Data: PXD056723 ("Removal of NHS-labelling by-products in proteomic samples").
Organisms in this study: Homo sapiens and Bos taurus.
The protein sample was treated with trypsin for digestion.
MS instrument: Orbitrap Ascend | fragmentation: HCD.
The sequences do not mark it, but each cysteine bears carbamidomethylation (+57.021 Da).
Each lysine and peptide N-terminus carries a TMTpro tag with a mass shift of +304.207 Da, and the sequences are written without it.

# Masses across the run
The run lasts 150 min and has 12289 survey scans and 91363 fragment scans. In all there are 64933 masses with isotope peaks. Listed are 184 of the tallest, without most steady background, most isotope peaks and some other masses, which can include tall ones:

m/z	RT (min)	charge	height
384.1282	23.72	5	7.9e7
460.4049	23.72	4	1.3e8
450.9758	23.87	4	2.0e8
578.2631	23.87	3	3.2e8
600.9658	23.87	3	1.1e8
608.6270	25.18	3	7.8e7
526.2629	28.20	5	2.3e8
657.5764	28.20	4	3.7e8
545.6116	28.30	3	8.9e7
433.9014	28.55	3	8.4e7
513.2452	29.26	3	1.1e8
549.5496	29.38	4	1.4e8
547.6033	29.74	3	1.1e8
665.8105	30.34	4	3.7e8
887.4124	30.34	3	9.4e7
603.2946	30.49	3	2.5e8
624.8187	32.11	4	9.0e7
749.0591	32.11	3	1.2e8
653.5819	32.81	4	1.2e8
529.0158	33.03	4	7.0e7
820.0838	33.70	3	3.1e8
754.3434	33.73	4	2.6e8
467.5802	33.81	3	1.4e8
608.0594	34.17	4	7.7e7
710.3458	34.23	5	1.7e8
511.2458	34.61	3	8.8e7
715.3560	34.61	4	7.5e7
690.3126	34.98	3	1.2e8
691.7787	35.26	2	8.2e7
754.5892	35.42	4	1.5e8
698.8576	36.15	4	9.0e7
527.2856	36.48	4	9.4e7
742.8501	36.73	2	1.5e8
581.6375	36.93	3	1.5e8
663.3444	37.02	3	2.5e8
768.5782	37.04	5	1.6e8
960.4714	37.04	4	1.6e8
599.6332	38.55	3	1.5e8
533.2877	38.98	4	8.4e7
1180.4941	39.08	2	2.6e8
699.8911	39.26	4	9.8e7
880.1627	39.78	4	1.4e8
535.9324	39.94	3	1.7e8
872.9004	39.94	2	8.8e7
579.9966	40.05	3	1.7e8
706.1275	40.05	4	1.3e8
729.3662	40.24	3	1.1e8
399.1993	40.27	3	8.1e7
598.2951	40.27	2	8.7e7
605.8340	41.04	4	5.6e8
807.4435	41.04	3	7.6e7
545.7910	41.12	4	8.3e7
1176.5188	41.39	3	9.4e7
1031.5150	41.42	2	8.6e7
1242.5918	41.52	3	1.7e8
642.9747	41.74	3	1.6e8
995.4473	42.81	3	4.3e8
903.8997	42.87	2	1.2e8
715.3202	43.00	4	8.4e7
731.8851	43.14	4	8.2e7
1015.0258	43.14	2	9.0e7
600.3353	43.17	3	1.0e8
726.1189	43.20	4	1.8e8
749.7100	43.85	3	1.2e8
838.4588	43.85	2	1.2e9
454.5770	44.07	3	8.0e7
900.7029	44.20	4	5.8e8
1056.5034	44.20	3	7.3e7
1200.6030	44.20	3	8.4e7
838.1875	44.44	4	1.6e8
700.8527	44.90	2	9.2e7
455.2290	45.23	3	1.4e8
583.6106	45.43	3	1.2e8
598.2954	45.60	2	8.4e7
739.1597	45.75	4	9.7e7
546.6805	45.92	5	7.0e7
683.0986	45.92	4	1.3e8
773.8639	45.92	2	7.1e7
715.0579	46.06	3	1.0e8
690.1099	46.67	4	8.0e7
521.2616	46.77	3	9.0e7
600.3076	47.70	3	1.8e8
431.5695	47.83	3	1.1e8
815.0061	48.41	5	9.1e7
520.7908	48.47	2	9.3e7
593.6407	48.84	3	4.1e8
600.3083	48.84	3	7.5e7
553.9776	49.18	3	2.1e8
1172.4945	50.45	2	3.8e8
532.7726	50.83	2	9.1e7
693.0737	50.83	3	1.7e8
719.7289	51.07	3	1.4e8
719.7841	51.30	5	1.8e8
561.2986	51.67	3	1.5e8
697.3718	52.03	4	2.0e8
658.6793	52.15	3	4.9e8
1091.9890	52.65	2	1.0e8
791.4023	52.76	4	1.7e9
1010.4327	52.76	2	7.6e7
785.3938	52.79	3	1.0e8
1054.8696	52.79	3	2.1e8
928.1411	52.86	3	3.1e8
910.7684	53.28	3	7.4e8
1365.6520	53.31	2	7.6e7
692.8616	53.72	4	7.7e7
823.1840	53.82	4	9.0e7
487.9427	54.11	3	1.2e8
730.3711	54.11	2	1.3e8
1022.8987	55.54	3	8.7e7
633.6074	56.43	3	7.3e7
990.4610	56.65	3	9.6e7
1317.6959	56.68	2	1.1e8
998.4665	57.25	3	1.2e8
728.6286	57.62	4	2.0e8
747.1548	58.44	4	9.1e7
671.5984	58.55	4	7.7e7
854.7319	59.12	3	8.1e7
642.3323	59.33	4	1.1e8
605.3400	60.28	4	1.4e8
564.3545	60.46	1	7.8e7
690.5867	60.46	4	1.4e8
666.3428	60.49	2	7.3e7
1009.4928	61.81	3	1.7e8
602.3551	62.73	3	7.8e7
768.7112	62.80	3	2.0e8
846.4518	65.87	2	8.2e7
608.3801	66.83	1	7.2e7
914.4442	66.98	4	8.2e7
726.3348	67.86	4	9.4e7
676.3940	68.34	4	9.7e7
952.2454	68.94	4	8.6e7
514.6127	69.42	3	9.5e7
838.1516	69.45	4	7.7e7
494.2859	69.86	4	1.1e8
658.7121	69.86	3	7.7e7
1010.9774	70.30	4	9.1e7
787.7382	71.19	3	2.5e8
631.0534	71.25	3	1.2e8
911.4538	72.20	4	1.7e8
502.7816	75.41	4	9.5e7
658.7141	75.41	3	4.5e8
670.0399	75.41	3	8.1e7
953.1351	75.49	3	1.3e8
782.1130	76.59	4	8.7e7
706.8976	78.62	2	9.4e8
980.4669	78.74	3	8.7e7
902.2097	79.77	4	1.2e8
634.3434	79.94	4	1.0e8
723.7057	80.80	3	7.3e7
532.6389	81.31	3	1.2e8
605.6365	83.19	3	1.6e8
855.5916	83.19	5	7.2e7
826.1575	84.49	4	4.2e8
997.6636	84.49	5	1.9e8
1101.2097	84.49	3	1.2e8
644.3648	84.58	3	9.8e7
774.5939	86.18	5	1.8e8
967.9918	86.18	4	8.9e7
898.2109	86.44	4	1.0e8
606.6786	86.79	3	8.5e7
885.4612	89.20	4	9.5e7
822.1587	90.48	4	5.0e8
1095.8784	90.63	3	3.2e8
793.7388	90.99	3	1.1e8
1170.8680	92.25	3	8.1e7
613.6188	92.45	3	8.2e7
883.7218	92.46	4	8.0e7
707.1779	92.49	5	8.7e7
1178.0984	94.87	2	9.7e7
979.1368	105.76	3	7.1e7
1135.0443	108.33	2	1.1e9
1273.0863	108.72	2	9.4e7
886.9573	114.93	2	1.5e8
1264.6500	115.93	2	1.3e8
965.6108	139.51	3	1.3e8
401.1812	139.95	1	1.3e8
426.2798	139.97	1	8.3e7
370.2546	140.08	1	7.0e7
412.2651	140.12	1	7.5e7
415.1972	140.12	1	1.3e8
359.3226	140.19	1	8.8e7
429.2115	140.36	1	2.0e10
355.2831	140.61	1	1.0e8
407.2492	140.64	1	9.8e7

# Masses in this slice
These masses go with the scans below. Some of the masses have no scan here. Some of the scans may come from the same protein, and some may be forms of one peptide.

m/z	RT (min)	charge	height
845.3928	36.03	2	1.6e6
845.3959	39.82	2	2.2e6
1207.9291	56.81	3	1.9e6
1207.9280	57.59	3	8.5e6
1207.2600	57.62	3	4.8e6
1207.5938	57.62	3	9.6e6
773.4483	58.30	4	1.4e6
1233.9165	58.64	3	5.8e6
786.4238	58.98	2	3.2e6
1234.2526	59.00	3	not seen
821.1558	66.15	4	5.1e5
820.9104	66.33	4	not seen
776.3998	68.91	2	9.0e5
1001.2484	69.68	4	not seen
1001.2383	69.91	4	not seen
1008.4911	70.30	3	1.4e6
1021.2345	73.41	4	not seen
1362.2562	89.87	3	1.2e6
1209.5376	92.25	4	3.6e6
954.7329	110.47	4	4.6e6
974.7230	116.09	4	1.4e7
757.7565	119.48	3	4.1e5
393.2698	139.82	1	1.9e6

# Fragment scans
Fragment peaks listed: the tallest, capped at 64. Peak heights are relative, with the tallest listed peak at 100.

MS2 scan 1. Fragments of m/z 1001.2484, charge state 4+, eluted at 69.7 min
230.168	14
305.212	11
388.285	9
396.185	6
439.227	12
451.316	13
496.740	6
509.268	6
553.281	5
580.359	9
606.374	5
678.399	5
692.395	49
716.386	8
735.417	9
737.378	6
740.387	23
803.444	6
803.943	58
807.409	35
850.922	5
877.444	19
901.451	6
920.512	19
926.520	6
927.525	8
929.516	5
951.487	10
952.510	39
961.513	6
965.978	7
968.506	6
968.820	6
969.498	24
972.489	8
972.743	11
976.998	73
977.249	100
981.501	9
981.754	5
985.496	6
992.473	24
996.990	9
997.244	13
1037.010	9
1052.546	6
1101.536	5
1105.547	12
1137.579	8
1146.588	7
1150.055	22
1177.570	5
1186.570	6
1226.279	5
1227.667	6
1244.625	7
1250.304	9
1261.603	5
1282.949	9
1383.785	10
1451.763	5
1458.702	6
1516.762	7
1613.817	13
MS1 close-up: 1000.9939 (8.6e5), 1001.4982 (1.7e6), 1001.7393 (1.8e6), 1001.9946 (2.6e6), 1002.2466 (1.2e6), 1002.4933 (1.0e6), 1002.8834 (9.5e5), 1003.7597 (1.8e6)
First choice: TTVESEKAGS[Phospho]PEAAETYPSSNVTVHCEK isolated at M+1
Confidence: toss-up, 50%
Runners-up: TTVESEKAGSPEAAETY[Phospho]PSSNVTVHCEK isolated at M+1 [long shot, 20%]; TTVESEKAGSPEAAETYPS[Phospho]SNVTVHCEK isolated at M+1 [long shot, 5%]; something else [long shot, 25%]
Protein: Remodeling and spacing factor 1 (RSF1, A0AAA9T3P5, Bos taurus), if the peptide is right
Fragment ions (top candidate):
ion	m/z
whole tag	305.212
y(4)^2	439.227
y(1)	451.316
y(2)	580.359
b(3)	606.374
b(7)^2	692.395
b(4)	735.417
y(3)	740.387
y(4)	877.444
b(6)	951.487
b(7)	1383.785

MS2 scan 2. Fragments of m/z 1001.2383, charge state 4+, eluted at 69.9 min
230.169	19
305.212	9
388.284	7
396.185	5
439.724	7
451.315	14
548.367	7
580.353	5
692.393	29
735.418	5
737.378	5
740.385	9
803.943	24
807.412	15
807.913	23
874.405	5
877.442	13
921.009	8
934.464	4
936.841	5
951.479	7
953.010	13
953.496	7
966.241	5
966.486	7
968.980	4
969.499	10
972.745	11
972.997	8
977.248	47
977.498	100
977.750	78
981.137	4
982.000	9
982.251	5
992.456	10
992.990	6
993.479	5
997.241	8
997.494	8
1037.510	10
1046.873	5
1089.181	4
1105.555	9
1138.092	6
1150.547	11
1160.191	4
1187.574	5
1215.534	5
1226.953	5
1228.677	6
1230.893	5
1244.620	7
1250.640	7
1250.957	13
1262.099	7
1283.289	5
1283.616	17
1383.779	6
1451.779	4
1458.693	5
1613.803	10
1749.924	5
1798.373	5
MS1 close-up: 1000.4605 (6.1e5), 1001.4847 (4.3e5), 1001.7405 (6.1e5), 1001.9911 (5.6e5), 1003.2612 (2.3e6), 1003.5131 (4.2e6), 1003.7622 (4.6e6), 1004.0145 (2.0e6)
First choice: TTVESEKAGS[Phospho]PEAAETYPSSNVTVHCEK isolated at M+1
Confidence: toss-up, 45%
Runners-up: TTVESEKAGSPEAAETY[Phospho]PSSNVTVHCEK isolated at M+1 [long shot, 15%]; TTVESEKAGSPEAAETYPS[Phospho]SNVTVHCEK isolated at M+1 [long shot, 5%]; TTVESEKAGS[Phospho]PEAAETYPSSN[Deamidated]VTVHCEK [long shot, 5%]; something else [long shot, 30%]
Protein: Remodeling and spacing factor 1 (RSF1, A0AAA9T3P5, Bos taurus), if the peptide is right
Fragment ions (top candidate):
ion	m/z
whole tag	305.212
y(1)	451.315
y(2)	580.353
b(7)^2	692.393
b(4)	735.418
y(3)	740.385
y(4)	877.442
b(6)	951.479
b(7)	1383.779

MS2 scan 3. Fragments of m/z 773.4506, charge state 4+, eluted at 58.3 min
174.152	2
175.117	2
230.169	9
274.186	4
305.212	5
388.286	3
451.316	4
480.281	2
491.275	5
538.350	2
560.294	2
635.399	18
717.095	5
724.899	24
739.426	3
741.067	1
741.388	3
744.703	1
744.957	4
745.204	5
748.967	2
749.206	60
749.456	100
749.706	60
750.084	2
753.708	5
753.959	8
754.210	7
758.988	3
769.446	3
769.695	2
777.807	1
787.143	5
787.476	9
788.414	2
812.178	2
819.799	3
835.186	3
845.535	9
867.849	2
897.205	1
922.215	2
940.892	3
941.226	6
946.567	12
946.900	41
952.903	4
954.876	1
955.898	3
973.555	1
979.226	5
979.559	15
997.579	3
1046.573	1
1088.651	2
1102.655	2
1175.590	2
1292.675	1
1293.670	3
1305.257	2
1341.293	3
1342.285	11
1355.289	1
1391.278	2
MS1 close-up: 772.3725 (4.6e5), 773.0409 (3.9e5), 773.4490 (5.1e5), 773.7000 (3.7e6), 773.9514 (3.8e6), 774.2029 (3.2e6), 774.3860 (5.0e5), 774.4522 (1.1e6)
First choice: unknown

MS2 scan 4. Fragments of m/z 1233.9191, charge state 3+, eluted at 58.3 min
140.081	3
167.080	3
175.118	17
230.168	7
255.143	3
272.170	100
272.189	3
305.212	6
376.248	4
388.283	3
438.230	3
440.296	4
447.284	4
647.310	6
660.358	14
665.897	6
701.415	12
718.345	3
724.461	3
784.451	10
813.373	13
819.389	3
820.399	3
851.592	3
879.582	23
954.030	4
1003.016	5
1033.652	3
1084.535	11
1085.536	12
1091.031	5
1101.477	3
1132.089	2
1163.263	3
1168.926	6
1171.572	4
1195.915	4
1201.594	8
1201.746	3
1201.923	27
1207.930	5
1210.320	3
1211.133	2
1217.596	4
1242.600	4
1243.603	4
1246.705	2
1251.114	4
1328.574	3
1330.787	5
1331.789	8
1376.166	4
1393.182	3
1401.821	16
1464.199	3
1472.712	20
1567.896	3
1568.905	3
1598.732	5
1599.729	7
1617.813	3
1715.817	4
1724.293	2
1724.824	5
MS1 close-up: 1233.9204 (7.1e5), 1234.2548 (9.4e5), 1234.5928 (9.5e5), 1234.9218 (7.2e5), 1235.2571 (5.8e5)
First choice: AAKPGPAEAPS[Phospho]PTAS[Phospho]PSGDASPPATAPYDPR
Confidence: very likely, 90%
Runners-up: AAKPGPAEAPS[Phospho]PT[Phospho]ASPSGDASPPATAPYDPR [long shot, 5%]
Protein: Zinc finger CCCH domain-containing protein 4 (ZC3H4, Q9UPT8)
Fragment ions (top candidate):
ion	m/z
y(1)	175.118
y(2)-17	255.143
y(2)	272.170
whole tag	305.212
b(1)	376.248
internal PPATA	438.230
b(3)^2	440.296
b(2)	447.284
y(5)	647.310
b(8)^2	665.897
b(9)^2	701.415
y(6)	718.345
b(11)-98^2	784.451
y(7)	819.389
a(3)	851.592
b(3)	879.582
b(5)	1033.652
y(10)	1084.535
y(10) isotope	1085.536
b(16)-18^2	1091.031
y(11)	1171.572
b(7)	1201.746
y(12)	1242.600
y(12) isotope	1243.603
b(8)	1330.787
b(8) isotope	1331.789
b(9)	1401.821
b(11)-98	1567.896
b(11)-98 isotope	1568.905
y(16)	1598.732
y(16) isotope	1599.729

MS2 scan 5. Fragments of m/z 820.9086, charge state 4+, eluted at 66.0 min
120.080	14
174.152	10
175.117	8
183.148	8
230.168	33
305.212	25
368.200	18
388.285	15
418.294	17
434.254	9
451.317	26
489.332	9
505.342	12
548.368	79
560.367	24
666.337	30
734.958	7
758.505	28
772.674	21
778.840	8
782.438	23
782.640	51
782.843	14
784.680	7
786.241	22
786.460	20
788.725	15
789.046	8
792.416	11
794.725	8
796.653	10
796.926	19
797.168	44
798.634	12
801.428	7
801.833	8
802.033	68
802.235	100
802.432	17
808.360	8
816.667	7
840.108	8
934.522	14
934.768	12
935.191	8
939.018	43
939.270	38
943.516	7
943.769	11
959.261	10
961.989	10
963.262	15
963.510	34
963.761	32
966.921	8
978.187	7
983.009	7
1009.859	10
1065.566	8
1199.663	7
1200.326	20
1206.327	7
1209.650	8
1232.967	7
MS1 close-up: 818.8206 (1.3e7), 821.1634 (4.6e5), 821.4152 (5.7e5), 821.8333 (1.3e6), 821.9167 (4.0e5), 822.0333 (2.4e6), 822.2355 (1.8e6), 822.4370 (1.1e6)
First choice: EYS[Phospho]PPYAPSHQQYPPSHATPLPK
Confidence: likely, 65%
Runners-up: EYSPPY[Phospho]APSHQQYPPSHATPLPK [long shot, 10%]; EYSPPYAPSHQQY[Phospho]PPSHATPLPK [long shot, 10%]; something else [long shot, 15%]
Protein: Zinc finger CCCH domain-containing protein 4 (ZC3H4, Q9UPT8)
Fragment ions (top candidate):
ion	m/z
whole tag	305.212
b(1)	434.254
y(1)	451.317
y(2)	548.368
b(3)-98	666.337
y(4)	758.505
b(13)^2	966.921

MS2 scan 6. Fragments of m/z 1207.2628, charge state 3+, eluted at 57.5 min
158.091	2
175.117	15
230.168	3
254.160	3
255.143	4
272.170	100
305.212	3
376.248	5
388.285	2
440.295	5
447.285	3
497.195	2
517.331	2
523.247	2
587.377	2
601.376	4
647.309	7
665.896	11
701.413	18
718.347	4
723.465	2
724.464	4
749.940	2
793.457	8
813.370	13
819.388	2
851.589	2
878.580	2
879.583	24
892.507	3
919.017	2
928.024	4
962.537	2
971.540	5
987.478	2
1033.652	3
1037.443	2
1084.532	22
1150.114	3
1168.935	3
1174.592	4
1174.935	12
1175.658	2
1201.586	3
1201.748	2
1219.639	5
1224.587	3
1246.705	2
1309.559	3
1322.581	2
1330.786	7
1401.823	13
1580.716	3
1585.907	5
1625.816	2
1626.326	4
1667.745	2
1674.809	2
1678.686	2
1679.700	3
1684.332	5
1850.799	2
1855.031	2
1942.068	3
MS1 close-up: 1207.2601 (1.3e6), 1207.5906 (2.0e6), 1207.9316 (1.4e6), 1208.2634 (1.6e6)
Compared with scan 4, this peptide measures about 79.97 Da lighter. Shared peaks include that scan's b(9), b(9)^2, y(1), y(2), y(5), y(6), y(7) and y(10).
First choice: AAKPGPAEAPSPTASPSGDAS[Phospho]PPATAPYDPR
Confidence: near certain, 98%
Runners-up: none close
Protein: Zinc finger CCCH domain-containing protein 4 (ZC3H4, Q9UPT8)
Fragment ions:
ion	m/z
y(1)-17	158.091
y(1)	175.117
y(2)-18	254.160
y(2)-17	255.143
y(2)	272.170
whole tag	305.212
b(1)	376.248
b(3)^2	440.295
b(2)	447.285
b(5)^2	517.331
internal PGPAEA	523.247
internal KPG	587.377
b(7)^2	601.376
y(5)	647.309
b(8)^2	665.896
b(9)^2	701.413
y(6)	718.347
b(10)^2	749.940
b(11)^2	793.457
y(7)	819.388
a(3)	851.589
b(3)	879.583
b(13)^2	892.507
b(14)-18^2	919.017
b(14)^2	928.024
b(15)-18^2	962.537
b(15)^2	971.540
y(9)	987.478
b(5)	1033.652
y(10)	1084.532
prec-98^3	1174.592
prec-98^3 isotope	1174.935
prec-17^3	1201.586
b(7)	1201.748
b(21)-98^2	1219.639
y(12)-98	1224.587
b(8)	1330.786
b(9)	1401.823
y(16)-98	1580.716
b(11)	1585.907
b(29)-98^2	1625.816
b(29)-98^2 isotope	1626.326
y(17)-98	1667.745
b(29)^2	1674.809
y(16)	1678.686
y(16) isotope	1679.700
b(14)	1855.031
b(15)	1942.068

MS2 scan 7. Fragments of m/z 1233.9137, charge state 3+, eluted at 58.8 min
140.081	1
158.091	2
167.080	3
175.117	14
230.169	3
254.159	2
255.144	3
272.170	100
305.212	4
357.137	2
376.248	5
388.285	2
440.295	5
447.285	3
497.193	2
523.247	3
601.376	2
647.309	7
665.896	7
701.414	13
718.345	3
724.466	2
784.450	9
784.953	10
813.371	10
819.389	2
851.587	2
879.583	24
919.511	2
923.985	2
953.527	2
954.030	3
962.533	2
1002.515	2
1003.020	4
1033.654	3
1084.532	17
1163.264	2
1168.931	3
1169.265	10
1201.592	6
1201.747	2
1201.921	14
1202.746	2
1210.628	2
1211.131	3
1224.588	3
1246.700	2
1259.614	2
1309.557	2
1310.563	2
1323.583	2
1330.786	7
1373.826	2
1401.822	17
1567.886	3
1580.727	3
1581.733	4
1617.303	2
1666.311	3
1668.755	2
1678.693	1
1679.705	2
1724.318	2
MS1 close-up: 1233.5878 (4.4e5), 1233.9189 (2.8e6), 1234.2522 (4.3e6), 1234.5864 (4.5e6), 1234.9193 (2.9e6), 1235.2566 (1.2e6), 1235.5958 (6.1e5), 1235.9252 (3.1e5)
The same precursor as scan 4 and at about the same time. A modification may sit on another residue here, which would move the fragments between the two sites. Shared peaks include that scan's b(9), b(9)^2, y(1), y(2), y(5), y(6), y(7) and y(10).
First choice: AAKPGPAEAPS[Phospho]PTASPSGDAS[Phospho]PPATAPYDPR
Confidence: very likely, 90%
Runners-up: AAKPGPAEAPSPTAS[Phospho]PSGDAS[Phospho]PPATAPYDPR [long shot, 5%]
Protein: Zinc finger CCCH domain-containing protein 4 (ZC3H4, Q9UPT8)
Fragment ions (top candidate):
ion	m/z
y(1)-17	158.091
y(1)	175.117
y(2)-18	254.159
y(2)-17	255.144
y(2)	272.170
whole tag	305.212
internal PSGD	357.137
b(1)	376.248
b(3)^2	440.295
b(2)	447.285
internal PGPAEA	523.247
b(7)^2	601.376
y(5)	647.309
b(8)^2	665.896
b(9)^2	701.414
y(6)	718.345
b(11)-98^2	784.450
b(11)-98^2 isotope	784.953
y(7)	819.389
a(3)	851.587
b(3)	879.583
b(15)-98^2	962.533
b(15)-18^2	1002.515
b(15)-18^2 isotope	1003.020
b(5)	1033.654
y(10)	1084.532
b(7)	1201.747
b(7) isotope	1202.746
y(12)-98	1224.588
b(21)-98^2	1259.614
b(8)	1330.786
a(9)	1373.826
b(9)	1401.822
b(11)-98	1567.886
y(16)-98	1580.727
y(16)-98 isotope	1581.733
y(16)	1678.693
y(16) isotope	1679.705

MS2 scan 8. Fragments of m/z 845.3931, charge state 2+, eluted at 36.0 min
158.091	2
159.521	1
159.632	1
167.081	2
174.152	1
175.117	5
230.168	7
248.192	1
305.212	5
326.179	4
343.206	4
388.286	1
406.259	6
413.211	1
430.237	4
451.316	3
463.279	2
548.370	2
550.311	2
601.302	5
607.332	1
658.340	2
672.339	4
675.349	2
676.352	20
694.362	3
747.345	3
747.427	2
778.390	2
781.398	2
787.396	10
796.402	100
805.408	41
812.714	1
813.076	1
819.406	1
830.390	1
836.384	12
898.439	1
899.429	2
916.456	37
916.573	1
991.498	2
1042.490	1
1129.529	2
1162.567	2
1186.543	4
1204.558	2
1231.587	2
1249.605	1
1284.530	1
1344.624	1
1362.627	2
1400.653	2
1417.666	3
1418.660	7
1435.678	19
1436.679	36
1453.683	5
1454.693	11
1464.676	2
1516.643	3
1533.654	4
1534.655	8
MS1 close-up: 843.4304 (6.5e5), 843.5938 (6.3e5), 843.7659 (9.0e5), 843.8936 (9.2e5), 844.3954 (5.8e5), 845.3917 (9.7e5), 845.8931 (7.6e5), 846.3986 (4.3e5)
First choice: TGSGS[Phospho]PFAGNSPAR
Confidence: near certain, 99%
Runners-up: none close
Protein: Zinc finger CCCH domain-containing protein 4 (ZC3H4, Q9UPT8)
Fragment ions:
ion	m/z
y(1)-17	158.091
y(1)	175.117
whole tag	305.212
y(3)-17	326.179
y(3)	343.206
b(1)	406.259
y(4)-17	413.211
y(4)	430.237
b(2)	463.279
b(3)	550.311
y(6)	601.302
b(4)	607.332
y(7)	672.339
b(5)-98	676.352
prec-98^2	796.402
y(8)	819.406
prec-18^2	836.384
y(9)-18	898.439
y(9)-17	899.429
y(9)	916.456
y(11)-98	1042.490
y(12)-98	1129.529
b(10)-98	1162.567
y(13)-98	1186.543
b(11)-98	1249.605
y(13)	1284.530

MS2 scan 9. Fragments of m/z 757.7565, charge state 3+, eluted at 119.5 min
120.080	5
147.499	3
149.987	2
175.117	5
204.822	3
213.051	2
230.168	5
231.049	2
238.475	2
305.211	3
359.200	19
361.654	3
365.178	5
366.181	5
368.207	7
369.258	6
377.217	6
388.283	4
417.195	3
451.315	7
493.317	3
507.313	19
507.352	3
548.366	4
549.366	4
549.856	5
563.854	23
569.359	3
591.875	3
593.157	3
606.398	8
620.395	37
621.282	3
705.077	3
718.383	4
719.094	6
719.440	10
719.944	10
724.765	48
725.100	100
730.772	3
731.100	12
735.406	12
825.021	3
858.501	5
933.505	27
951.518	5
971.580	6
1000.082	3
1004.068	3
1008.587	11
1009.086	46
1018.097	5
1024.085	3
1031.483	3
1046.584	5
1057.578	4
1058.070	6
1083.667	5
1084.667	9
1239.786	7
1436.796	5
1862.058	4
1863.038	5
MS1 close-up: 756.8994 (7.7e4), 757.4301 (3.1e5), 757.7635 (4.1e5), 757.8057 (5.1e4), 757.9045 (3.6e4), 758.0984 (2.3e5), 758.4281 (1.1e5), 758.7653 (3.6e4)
First choice: no reliable match

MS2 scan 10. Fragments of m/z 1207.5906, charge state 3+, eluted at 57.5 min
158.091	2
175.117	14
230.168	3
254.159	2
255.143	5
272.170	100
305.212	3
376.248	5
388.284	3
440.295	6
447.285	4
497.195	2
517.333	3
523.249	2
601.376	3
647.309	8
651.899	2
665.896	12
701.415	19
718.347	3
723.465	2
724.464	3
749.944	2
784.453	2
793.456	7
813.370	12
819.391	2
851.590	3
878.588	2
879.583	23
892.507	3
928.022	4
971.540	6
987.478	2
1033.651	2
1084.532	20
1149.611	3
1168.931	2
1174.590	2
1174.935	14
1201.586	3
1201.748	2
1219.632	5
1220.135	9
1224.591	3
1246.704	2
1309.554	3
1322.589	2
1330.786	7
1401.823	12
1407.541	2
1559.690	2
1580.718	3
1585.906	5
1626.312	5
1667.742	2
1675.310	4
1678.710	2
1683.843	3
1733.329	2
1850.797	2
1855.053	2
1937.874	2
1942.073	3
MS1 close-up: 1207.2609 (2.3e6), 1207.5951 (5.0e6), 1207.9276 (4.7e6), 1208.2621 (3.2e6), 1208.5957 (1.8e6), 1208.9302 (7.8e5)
First choice: AAKPGPAEAPSPTASPSGDAS[Phospho]PPATAPYDPR isolated at M+1
Confidence: near certain, 98%
Runners-up: none close
Protein: Zinc finger CCCH domain-containing protein 4 (ZC3H4, Q9UPT8)
Fragment ions:
ion	m/z
y(1)-17	158.091
y(1)	175.117
y(2)-18	254.159
y(2)-17	255.143
y(2)	272.170
whole tag	305.212
b(1)	376.248
b(3)^2	440.295
b(2)	447.285
b(5)^2	517.333
internal PGPAEA	523.249
b(7)^2	601.376
y(5)	647.309
b(8)^2	665.896
b(9)^2	701.415
y(6)	718.347
b(10)^2	749.944
b(11)-18^2	784.453
b(11)^2	793.456
y(7)	819.391
a(3)	851.590
b(3)	879.583
b(13)^2	892.507
b(14)^2	928.022
b(15)^2	971.540
y(9)	987.478
b(5)	1033.651
y(10)	1084.532
b(19)^2	1149.611
prec-98^3	1174.590
prec-98^3 isotope	1174.935
prec-17^3	1201.586
b(7)	1201.748
b(21)-98^2	1219.632
b(21)-98^2 isotope	1220.135
y(12)-98	1224.591
b(8)	1330.786
b(9)	1401.823
y(16)-98	1580.718
b(11)	1585.906
y(17)-98	1667.742
y(16)	1678.710
b(14)	1855.053
b(15)	1942.073

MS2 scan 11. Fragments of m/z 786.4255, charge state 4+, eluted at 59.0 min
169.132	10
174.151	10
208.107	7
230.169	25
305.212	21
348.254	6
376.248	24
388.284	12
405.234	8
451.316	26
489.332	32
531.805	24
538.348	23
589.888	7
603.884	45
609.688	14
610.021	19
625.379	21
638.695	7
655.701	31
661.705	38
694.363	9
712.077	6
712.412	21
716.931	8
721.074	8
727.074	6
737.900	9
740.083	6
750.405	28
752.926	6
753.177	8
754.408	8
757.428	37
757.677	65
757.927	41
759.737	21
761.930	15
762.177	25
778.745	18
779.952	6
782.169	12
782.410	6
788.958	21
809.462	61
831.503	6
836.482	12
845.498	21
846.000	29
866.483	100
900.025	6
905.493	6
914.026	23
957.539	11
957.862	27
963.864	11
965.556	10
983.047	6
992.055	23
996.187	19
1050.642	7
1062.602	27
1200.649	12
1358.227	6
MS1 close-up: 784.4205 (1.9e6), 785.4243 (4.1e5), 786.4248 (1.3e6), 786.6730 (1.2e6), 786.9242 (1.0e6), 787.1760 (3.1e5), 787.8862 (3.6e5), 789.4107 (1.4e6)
First choice: ALPTSKPEGSLHSS[Phospho]PVGPSSSK
Confidence: very likely, 95%
Runners-up: none close
Protein: Zinc finger CCCH domain-containing protein 4 (ZC3H4, Q9UPT8)
Fragment ions:
ion	m/z
whole tag	305.212
a(1)	348.254
b(1)	376.248
y(5)^2	405.234
y(1)	451.316
b(2)	489.332
y(8)^2	531.805
y(2)	538.348
b(6)^2	603.884
b(12)^3	609.688
b(12)^3 isotope	610.021
y(3)	625.379
b(13)^3	638.695
b(14)^3	694.363
y(4)	712.412
b(8)^2	716.931
b(16)^3	759.737
prec-98^4	761.930
prec-98^4 isotope	762.177
b(17)^3	778.745
b(10)-18^2	779.952
prec-17^4	782.169
b(10)^2	788.958
y(5)	809.462
b(11)^2	845.498
b(11)^2 isotope	846.000
y(6)	866.483
b(12)^2	914.026
b(13)^2	957.539
y(7)	965.556
b(14)-98^2	992.055
y(8)	1062.602

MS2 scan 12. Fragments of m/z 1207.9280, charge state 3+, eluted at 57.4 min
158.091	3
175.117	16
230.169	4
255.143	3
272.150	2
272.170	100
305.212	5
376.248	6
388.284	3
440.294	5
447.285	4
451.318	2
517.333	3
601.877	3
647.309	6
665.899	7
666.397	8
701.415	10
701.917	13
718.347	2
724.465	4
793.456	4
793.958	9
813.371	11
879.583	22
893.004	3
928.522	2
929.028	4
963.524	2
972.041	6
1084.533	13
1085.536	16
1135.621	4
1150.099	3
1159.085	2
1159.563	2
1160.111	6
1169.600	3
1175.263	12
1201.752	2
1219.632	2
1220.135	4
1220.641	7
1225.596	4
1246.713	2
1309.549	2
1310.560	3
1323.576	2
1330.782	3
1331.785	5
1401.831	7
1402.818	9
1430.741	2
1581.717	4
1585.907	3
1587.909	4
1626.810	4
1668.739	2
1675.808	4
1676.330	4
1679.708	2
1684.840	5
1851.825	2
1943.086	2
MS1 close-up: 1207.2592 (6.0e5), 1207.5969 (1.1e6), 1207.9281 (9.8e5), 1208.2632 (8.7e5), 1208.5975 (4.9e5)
First choice: AAKPGPAEAPSPTASPSGDAS[Phospho]PPATAPYDPR isolated at M+2
Confidence: toss-up, 50%
Runners-up: AAKPGPAEAPSPTAS[Phospho]PSGDASPPATAPYDPR isolated at M+2 [long shot, 30%]; AAKPGPAEAPSPT[Phospho]ASPSGDASPPATAPYDPR isolated at M+2 [long shot, 5%]; AAKPGPAEAPSPTASPS[Phospho]GDASPPATAPYDPR isolated at M+2 [long shot, 5%]
Protein: Zinc finger CCCH domain-containing protein 4 (ZC3H4, Q9UPT8)
Fragment ions (top candidate):
ion	m/z
y(1)-17	158.091
y(1)	175.117
y(2)-17	255.143
y(2)	272.170
whole tag	305.212
b(1)	376.248
b(3)^2	440.294
b(2)	447.285
b(5)^2	517.333
y(5)	647.309
b(8)^2	665.899
b(8)^2 isotope	666.397
b(9)^2	701.415
b(9)^2 isotope	701.917
y(6)	718.347
b(11)^2	793.456
b(11)^2 isotope	793.958
b(3)	879.583
y(10)	1084.533
y(10) isotope	1085.536
b(7)	1201.752
b(21)-98^2	1219.632
b(21)-98^2 isotope	1220.135
b(21)-98^2 2nd isotope	1220.641
b(8)	1330.782
b(8) isotope	1331.785
b(9)	1401.831
b(11)	1585.907

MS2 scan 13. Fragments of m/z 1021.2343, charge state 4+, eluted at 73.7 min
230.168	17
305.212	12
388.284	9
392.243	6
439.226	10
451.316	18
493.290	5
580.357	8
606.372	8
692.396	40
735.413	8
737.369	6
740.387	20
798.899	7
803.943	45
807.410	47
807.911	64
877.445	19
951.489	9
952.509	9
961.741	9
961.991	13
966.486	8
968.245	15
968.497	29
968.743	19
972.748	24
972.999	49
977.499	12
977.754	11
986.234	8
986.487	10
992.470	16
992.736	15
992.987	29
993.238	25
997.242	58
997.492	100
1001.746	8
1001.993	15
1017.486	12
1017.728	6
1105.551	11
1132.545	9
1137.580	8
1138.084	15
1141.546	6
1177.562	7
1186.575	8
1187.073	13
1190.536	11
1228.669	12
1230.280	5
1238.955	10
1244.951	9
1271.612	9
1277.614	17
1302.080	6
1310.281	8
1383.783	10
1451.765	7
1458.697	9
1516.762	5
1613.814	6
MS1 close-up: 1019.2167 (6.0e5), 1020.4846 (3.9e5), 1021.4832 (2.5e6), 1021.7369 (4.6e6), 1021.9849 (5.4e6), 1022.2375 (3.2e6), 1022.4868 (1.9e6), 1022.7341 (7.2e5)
First choice: TTVESEKAGS[Phospho]PEAAETYPS[Phospho]SNVTVHCEK isolated at M+1
Confidence: long shot, 20%
Runners-up: TTVESEKAGS[Phospho]PEAAETYPSS[Phospho]NVTVHCEK isolated at M+1 [long shot, 15%]; TTVESEKAGS[Phospho]PEAAET[Phospho]YPSSNVTVHCEK isolated at M+1 [long shot, 15%]; TTVESEKAGS[Phospho]PEAAETY[Phospho]PSSNVTVHCEK isolated at M+1 [long shot, 15%]; something else [long shot, 35%]
Protein: Remodeling and spacing factor 1 (RSF1, A0AAA9T3P5, Bos taurus), if the peptide is right
Fragment ions (top candidate):
ion	m/z
whole tag	305.212
y(4)^2	439.226
y(1)	451.316
y(2)	580.357
b(3)	606.372
b(7)^2	692.396
b(4)	735.413
y(3)	740.387
y(4)	877.445
b(6)	951.489
b(7)	1383.783

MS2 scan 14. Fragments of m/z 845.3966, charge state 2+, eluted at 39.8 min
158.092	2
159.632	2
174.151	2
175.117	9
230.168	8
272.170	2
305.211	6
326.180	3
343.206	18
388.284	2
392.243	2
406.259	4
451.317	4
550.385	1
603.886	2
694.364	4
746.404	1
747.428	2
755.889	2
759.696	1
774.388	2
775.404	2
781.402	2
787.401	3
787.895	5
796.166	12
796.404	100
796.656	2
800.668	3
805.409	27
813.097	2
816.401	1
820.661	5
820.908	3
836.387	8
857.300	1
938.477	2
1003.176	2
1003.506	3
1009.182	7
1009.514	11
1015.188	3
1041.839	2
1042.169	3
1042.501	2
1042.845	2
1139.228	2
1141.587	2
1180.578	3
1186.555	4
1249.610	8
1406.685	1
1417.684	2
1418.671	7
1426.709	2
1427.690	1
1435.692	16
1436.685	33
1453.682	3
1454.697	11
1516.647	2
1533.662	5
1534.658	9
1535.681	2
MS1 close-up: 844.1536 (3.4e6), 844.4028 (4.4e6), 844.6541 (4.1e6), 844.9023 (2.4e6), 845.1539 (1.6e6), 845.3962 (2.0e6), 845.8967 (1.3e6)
Same precursor as scan 8, but 4 min later. A modification may sit on another residue here, which would move the fragments between the two sites. Shared peaks include scan 8's b(1), y(1) and y(3).
First choice: TGSGSPFAGNS[Phospho]PAR
Confidence: near certain, 99%
Runners-up: none close
Protein: Zinc finger CCCH domain-containing protein 4 (ZC3H4, Q9UPT8)
Fragment ions:
ion	m/z
y(1)-17	158.092
y(1)	175.117
whole tag	305.211
y(3)-17	326.180
y(3)	343.206
b(1)	406.259
b(5)	694.364
prec-98^2	796.404
prec-18^2	836.387
b(7)	938.477
b(8)	1009.514
y(11)-98	1042.501
b(10)	1180.578
y(13)-98	1186.555
b(11)-98	1249.610
b(13)-98	1417.684

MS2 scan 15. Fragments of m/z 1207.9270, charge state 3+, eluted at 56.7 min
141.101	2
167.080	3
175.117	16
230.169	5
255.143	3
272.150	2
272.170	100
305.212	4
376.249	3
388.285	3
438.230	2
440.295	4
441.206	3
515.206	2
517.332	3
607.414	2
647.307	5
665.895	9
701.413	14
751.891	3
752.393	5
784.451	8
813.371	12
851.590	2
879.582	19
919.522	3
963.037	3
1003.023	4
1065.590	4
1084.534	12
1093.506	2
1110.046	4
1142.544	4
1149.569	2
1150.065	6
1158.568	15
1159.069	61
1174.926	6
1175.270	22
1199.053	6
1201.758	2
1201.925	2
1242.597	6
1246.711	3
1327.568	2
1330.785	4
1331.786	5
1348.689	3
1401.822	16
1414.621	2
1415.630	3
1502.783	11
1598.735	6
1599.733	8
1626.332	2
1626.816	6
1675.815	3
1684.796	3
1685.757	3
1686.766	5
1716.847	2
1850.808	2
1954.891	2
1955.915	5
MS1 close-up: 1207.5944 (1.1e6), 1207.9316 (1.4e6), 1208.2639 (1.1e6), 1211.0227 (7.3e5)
First choice: AAKPGPAEAPS[Phospho]PTASPSGDASPPATAPYDPR isolated at M+2
Confidence: very likely, 90%
Runners-up: none close
Protein: Zinc finger CCCH domain-containing protein 4 (ZC3H4, Q9UPT8)
Fragment ions:
ion	m/z
y(1)	175.117
y(2)-17	255.143
y(2)	272.170
whole tag	305.212
b(1)	376.249
internal PPATA	438.230
b(3)^2	440.295
internal PSGDAS	515.206
b(5)^2	517.332
y(5)	647.307
b(8)^2	665.895
b(9)^2	701.413
b(11)-98^2	784.451
a(3)	851.590
b(3)	879.582
y(10)	1084.534
b(7)	1201.758
y(12)	1242.597
b(8)	1330.785
b(8) isotope	1331.786
b(9)	1401.822
y(16)	1598.735
y(16) isotope	1599.733
y(17)	1685.757
y(17) isotope	1686.766
y(20)	1954.891

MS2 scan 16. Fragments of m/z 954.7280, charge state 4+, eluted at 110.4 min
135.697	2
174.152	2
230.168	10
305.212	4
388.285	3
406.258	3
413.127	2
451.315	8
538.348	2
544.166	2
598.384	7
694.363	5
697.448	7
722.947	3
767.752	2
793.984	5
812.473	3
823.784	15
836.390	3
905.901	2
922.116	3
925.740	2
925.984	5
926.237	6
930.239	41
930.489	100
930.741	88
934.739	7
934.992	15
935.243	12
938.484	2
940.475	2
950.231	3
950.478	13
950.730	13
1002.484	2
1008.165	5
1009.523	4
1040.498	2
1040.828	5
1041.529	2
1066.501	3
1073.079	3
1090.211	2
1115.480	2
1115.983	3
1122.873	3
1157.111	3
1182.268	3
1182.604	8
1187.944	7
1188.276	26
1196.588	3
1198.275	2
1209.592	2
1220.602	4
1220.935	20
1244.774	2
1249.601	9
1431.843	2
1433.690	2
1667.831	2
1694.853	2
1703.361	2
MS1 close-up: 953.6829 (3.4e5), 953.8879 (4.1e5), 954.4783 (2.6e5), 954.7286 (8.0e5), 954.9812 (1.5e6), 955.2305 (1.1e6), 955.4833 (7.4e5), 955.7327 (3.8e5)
Compared with scan 14, this peptide measures about 2126.10 Da heavier. Shared peaks include scan 14's b(1), b(5), b(7) and b(8).
First choice: TGSGSPFAGNS[Phospho]PAREGEQDAASLKDVFK
Confidence: near certain, 99%
Runners-up: none close
Protein: Zinc finger CCCH domain-containing protein 4 (ZC3H4, Q9UPT8)
Fragment ions:
ion	m/z
whole tag	305.212
b(1)	406.258
y(1)	451.315
y(2)	598.384
b(5)	694.363
y(3)	697.448
y(7)^2	722.947
y(15)^3	767.752
y(9)^2	793.984
y(4)	812.473
y(17)^3	823.784
b(14)^2	836.390
prec-98^4	930.239
prec-98^4 isotope	930.489
prec-98^4 2nd isotope	930.741
b(7)	938.484
prec-18^4	950.231
prec-17^4	950.478
prec-17^4 isotope	950.730
b(8)	1009.523
b(25)^3	1040.498
b(25)^3 isotope	1040.828
y(23)^3	1041.529
b(19)-98^2	1066.501
y(14)^2	1073.079
b(19)^2	1115.480
b(19)^2 isotope	1115.983
y(5)	1244.774
b(11)-98	1249.601

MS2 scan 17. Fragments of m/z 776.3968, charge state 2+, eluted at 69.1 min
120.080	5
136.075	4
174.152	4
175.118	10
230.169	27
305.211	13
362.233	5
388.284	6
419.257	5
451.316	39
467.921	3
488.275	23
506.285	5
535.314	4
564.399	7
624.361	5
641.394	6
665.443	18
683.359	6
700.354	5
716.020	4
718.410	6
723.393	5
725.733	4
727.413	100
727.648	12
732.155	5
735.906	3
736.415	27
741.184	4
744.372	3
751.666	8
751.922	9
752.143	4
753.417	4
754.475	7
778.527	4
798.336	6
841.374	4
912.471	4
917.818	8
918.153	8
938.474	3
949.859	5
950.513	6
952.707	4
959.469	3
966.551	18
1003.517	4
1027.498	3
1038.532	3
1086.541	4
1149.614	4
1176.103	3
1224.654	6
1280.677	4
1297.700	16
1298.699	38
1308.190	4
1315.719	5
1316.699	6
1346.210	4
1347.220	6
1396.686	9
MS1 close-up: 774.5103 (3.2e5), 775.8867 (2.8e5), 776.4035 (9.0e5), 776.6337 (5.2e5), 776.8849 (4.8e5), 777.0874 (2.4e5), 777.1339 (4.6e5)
First choice: GGS[Phospho]RGGMNK
Confidence: toss-up, 55%
Runners-up: something else [toss-up, 45%]
Protein: Zinc finger CCCH domain-containing protein 4 (ZC3H4, Q9UPT8), if the peptide is right
Fragment ions:
ion	m/z
whole tag	305.211
b(1)	362.233
b(2)	419.257
y(1)	451.316
b(3)-98	488.275
prec-98^2	727.413
y(4)	753.417
y(6)	966.551
b(8)-98	1003.517

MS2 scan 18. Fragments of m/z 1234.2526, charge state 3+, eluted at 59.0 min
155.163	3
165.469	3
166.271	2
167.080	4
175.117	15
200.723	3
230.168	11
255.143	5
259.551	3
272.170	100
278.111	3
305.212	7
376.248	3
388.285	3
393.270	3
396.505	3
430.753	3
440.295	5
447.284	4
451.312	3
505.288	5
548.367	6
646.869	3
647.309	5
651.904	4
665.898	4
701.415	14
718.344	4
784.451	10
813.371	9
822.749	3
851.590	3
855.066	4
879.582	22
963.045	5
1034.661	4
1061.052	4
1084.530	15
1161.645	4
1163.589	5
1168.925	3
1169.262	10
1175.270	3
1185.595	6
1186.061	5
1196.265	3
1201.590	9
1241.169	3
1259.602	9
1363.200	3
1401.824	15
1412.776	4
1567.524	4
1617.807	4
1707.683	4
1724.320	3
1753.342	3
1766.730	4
First choice: AAKPGPAEAPS[Phospho]PTASPSGDAS[Phospho]PPATAPYDPR isolated at M+1
Confidence: toss-up, 55%
Runners-up: AAKPGPAEAPS[Phospho]PTAS[Phospho]PSGDASPPATAPYDPR isolated at M+1 [long shot, 15%]; AAKPGPAEAPS[Phospho]PTASPS[Phospho]GDASPPATAPYDPR isolated at M+1 [long shot, 5%]; something else [long shot, 25%]
Protein: Zinc finger CCCH domain-containing protein 4 (ZC3H4, Q9UPT8), if the peptide is right
Fragment ions (top candidate):
ion	m/z
y(1)	175.117
y(2)-17	255.143
y(2)	272.170
whole tag	305.212
b(1)	376.248
b(3)^2	440.295
b(2)	447.284
y(5)	647.309
b(8)^2	665.898
b(9)^2	701.415
y(6)	718.344
b(11)-98^2	784.451
a(3)	851.590
b(3)	879.582
y(10)	1084.530
b(9)	1401.824

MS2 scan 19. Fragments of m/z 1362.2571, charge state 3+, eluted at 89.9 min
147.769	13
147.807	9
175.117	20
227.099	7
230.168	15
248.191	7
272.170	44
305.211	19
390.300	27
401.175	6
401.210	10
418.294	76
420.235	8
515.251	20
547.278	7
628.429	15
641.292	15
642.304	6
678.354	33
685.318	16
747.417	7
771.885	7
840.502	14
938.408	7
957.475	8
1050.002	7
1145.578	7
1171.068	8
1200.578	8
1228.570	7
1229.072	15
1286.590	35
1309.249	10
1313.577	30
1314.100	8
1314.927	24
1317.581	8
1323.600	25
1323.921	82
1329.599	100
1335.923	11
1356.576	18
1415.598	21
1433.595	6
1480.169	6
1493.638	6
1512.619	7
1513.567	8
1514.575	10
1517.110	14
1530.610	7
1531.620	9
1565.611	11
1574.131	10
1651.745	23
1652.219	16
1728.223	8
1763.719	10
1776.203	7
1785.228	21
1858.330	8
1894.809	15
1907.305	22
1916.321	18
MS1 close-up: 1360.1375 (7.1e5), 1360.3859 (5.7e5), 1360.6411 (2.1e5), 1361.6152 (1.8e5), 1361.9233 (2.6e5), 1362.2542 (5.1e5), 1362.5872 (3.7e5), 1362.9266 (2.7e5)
First choice: LPLPDDREDGELEEGELEDDGAEETQDTS[Phospho]GGPER isolated at M+1
Confidence: likely, 75%
Runners-up: LPLPDDREDGELEEGELEDDGAEETQDT[Phospho]SGGPER isolated at M+1 [long shot, 15%]
Protein: Zinc finger CCCH domain-containing protein 4 (ZC3H4, Q9UPT8)
Fragment ions (top candidate):
ion	m/z
y(1)	175.117
whole tag	305.211
a(1)	390.300
internal DRE	401.175
y(3)	401.210
b(1)	418.294
y(5)	515.251
b(3)	628.429
b(9)^2	678.354
y(7)-98	685.318
b(5)	840.502
b(16)^2	1050.002
b(18)^2	1171.068
b(19)^2	1228.570
b(19)^2 isotope	1229.072
y(14)-98	1415.598
y(14)	1513.567
y(14) isotope	1514.575
y(15)-98	1530.610
y(15)-98 isotope	1531.620
y(32)-18^2	1776.203
b(29)^2	1785.228

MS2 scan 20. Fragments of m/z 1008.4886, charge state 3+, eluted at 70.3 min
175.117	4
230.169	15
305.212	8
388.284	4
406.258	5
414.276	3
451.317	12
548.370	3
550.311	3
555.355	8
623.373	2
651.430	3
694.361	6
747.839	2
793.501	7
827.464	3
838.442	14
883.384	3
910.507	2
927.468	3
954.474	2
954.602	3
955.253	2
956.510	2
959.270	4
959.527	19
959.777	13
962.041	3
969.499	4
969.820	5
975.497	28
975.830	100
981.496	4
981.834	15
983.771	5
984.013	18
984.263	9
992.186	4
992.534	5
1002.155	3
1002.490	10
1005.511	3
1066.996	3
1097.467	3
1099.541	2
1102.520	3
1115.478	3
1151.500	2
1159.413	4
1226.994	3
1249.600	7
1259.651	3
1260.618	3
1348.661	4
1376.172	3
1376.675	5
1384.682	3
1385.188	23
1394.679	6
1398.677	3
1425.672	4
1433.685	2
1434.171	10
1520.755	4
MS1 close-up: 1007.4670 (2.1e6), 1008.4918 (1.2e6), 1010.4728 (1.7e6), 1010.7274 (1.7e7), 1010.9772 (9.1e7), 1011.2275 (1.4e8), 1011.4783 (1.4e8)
First choice: TGSGSPFAGNS[Phospho]PAREGEQDAASLK isolated at M+1
Confidence: very likely, 85%
Runners-up: something else [long shot, 15%]
Protein: Zinc finger CCCH domain-containing protein 4 (ZC3H4, Q9UPT8)
Fragment ions:
ion	m/z
whole tag	305.212
b(1)	406.258
y(1)	451.317
b(3)	550.311
y(3)	651.430
b(5)	694.361
y(5)	793.501
y(13)^2	838.442
prec-98^3	975.497
prec-98^3 isotope	975.830
prec-18^3	1002.155
prec-18^3 isotope	1002.490
b(19)^2	1115.478
b(11)-98	1249.600

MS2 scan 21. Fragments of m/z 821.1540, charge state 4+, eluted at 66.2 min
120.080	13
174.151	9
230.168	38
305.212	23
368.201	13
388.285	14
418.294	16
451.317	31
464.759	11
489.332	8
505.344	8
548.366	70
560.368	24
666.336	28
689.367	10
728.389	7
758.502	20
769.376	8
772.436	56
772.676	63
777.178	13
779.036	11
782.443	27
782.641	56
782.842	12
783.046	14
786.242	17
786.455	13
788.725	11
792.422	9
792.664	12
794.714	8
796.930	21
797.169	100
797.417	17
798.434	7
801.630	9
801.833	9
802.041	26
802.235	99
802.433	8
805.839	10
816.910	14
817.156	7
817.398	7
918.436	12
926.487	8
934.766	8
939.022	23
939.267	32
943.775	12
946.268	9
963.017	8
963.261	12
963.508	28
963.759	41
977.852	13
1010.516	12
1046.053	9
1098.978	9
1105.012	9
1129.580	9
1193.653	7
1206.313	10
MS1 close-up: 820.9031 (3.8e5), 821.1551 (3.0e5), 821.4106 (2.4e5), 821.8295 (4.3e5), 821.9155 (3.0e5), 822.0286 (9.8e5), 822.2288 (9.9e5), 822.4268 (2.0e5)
First choice: EYS[Phospho]PPYAPSHQQYPPSHATPLPK isolated at M+1
Confidence: long shot, 25%
Runners-up: EYSPPY[Phospho]APSHQQYPPSHATPLPK isolated at M+1 [long shot, 5%]; something else [likely, 70%]
Protein: Zinc finger CCCH domain-containing protein 4 (ZC3H4, Q9UPT8), if the peptide is right
Fragment ions (top candidate):
ion	m/z
whole tag	305.212
y(1)	451.317
y(2)	548.366
b(3)-98	666.336
y(4)	758.502
b(16)-17^2	1098.978

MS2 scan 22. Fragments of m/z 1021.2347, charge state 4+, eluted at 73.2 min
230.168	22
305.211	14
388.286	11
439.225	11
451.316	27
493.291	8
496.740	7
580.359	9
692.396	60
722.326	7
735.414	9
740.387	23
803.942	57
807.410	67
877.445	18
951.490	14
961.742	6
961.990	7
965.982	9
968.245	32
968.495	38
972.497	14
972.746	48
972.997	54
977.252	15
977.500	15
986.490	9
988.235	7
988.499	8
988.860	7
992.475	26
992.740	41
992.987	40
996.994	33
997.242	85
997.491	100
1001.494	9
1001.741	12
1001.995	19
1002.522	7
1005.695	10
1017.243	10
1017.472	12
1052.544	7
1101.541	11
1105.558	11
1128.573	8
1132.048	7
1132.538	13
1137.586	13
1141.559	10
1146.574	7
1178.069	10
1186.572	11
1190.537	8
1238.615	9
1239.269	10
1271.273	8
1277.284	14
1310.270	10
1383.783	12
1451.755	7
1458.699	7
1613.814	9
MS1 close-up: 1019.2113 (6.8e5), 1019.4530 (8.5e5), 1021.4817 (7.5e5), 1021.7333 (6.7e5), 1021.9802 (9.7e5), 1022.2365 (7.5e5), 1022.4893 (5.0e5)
First choice: TTVESEKAGS[Phospho]PEAAETYPS[Phospho]SNVTVHCEK isolated at M+1
Confidence: long shot, 25%
Runners-up: TTVESEKAGS[Phospho]PEAAETYPSS[Phospho]NVTVHCEK isolated at M+1 [long shot, 20%]; TTVESEKAGS[Phospho]PEAAET[Phospho]YPSSNVTVHCEK isolated at M+1 [long shot, 15%]; TTVESEKAGS[Phospho]PEAAETY[Phospho]PSSNVTVHCEK isolated at M+1 [long shot, 15%]; something else [long shot, 25%]
Protein: Remodeling and spacing factor 1 (RSF1, A0AAA9T3P5, Bos taurus), if the peptide is right
Fragment ions (top candidate):
ion	m/z
whole tag	305.211
y(4)^2	439.225
y(1)	451.316
y(2)	580.359
b(7)^2	692.396
b(4)	735.414
y(3)	740.387
y(4)	877.445
b(6)	951.490
b(7)	1383.783

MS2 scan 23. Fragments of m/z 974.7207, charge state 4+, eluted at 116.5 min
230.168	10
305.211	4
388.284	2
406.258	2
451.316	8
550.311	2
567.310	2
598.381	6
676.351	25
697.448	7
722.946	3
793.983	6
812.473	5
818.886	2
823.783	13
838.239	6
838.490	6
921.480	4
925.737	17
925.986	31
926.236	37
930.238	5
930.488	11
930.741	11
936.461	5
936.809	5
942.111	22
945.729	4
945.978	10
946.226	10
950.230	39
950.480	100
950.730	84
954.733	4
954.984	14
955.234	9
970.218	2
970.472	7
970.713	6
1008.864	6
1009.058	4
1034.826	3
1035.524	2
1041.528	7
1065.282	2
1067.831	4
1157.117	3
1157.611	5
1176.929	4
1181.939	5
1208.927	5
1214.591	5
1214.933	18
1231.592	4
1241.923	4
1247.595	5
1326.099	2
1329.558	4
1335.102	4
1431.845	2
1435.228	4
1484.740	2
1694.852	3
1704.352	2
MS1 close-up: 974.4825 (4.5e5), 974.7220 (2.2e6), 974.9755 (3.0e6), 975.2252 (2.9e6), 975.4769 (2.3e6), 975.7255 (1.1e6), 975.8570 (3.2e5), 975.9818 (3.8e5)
Against scan 16, the neutral mass is about 79.97 Da heavier. Recurring here: scan 16's y(1), y(2), y(3), y(4), y(7)^2, y(9)^2, y(17)^3 and y(23)^3.
First choice: TGSGS[Phospho]PFAGNS[Phospho]PAREGEQDAASLKDVFK
Confidence: very likely, 90%
Runners-up: none close
Protein: Zinc finger CCCH domain-containing protein 4 (ZC3H4, Q9UPT8)
Fragment ions:
ion	m/z
whole tag	305.211
b(1)	406.258
y(1)	451.316
b(3)	550.311
y(2)	598.381
b(5)-98	676.351
y(3)	697.448
y(7)^2	722.946
y(9)^2	793.983
y(4)	812.473
y(17)^3	823.783
y(20)^3	936.461
prec-98^4	950.230
prec-98^4 isotope	950.480
prec-98^4 2nd isotope	950.730
prec-18^4	970.218
prec-17^4	970.472
y(23)^3	1041.528
b(11)-98	1329.558

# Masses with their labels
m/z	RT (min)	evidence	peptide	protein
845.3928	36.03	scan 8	TGSGS[Phospho]PFAGNSPAR	ZC3H4
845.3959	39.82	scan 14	TGSGSPFAGNS[Phospho]PAR	ZC3H4
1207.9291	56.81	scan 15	AAKPGPAEAPS[Phospho]PTASPSGDASPPATAPYDPR isolated at M+2	ZC3H4
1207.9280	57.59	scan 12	AAKPGPAEAPSPTASPSGDAS[Phospho]PPATAPYDPR isolated at M+2 (site uncertain)	ZC3H4
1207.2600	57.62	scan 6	AAKPGPAEAPSPTASPSGDAS[Phospho]PPATAPYDPR	ZC3H4
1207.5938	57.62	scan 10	AAKPGPAEAPSPTASPSGDAS[Phospho]PPATAPYDPR isolated at M+1	ZC3H4
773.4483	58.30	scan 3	unassigned	-
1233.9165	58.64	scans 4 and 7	AAKPGPAEAPS[Phospho]PTAS[Phospho]PSGDASPPATAPYDPR (site uncertain)	ZC3H4
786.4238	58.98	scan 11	ALPTSKPEGSLHSS[Phospho]PVGPSSSK	ZC3H4
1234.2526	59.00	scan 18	AAKPGPAEAPS[Phospho]PTASPSGDAS[Phospho]PPATAPYDPR isolated at M+1 (uncertain)	ZC3H4, if the peptide is right
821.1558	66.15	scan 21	EYS[Phospho]PPYAPSHQQYPPSHATPLPK isolated at M+1 (only a guess)	ZC3H4, if the peptide is right
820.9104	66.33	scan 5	EYS[Phospho]PPYAPSHQQYPPSHATPLPK (site uncertain)	ZC3H4
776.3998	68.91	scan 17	GGS[Phospho]RGGMNK (uncertain)	ZC3H4, if the peptide is right
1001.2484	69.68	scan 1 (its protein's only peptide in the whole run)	TTVESEKAGS[Phospho]PEAAETYPSSNVTVHCEK isolated at M+1 (uncertain)	RSF1, if the peptide is right (rests on one peptide)
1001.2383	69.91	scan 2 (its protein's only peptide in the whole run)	TTVESEKAGS[Phospho]PEAAETYPSSNVTVHCEK isolated at M+1 (only a guess)	RSF1, if the peptide is right (rests on one peptide)
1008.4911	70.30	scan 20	TGSGSPFAGNS[Phospho]PAREGEQDAASLK isolated at M+1	ZC3H4
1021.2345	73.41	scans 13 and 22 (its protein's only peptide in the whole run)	TTVESEKAGS[Phospho]PEAAETYPS[Phospho]SNVTVHCEK isolated at M+1 (only a guess)	RSF1, if the peptide is right (rests on one peptide)
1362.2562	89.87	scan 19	LPLPDDREDGELEEGELEDDGAEETQDTS[Phospho]GGPER isolated at M+1 (site uncertain)	ZC3H4
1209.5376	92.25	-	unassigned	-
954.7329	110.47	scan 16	TGSGSPFAGNS[Phospho]PAREGEQDAASLKDVFK	ZC3H4
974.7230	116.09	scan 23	TGSGS[Phospho]PFAGNS[Phospho]PAREGEQDAASLKDVFK	ZC3H4
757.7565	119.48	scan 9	unassigned	-
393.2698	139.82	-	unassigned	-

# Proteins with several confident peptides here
- Scans 4, 5, 6, 7, 8, 10, 11, 12, 14, 15, 16, 19, 20 and 23: 7 peptides of Zinc finger CCCH domain-containing protein 4 (ZC3H4, Q9UPT8). These scans cover residues 48-81, 157-179, 895-916, 1094-1124 and 1265-1292 of its 1303 residues. Scans 17, 18 and 21 may belong here too.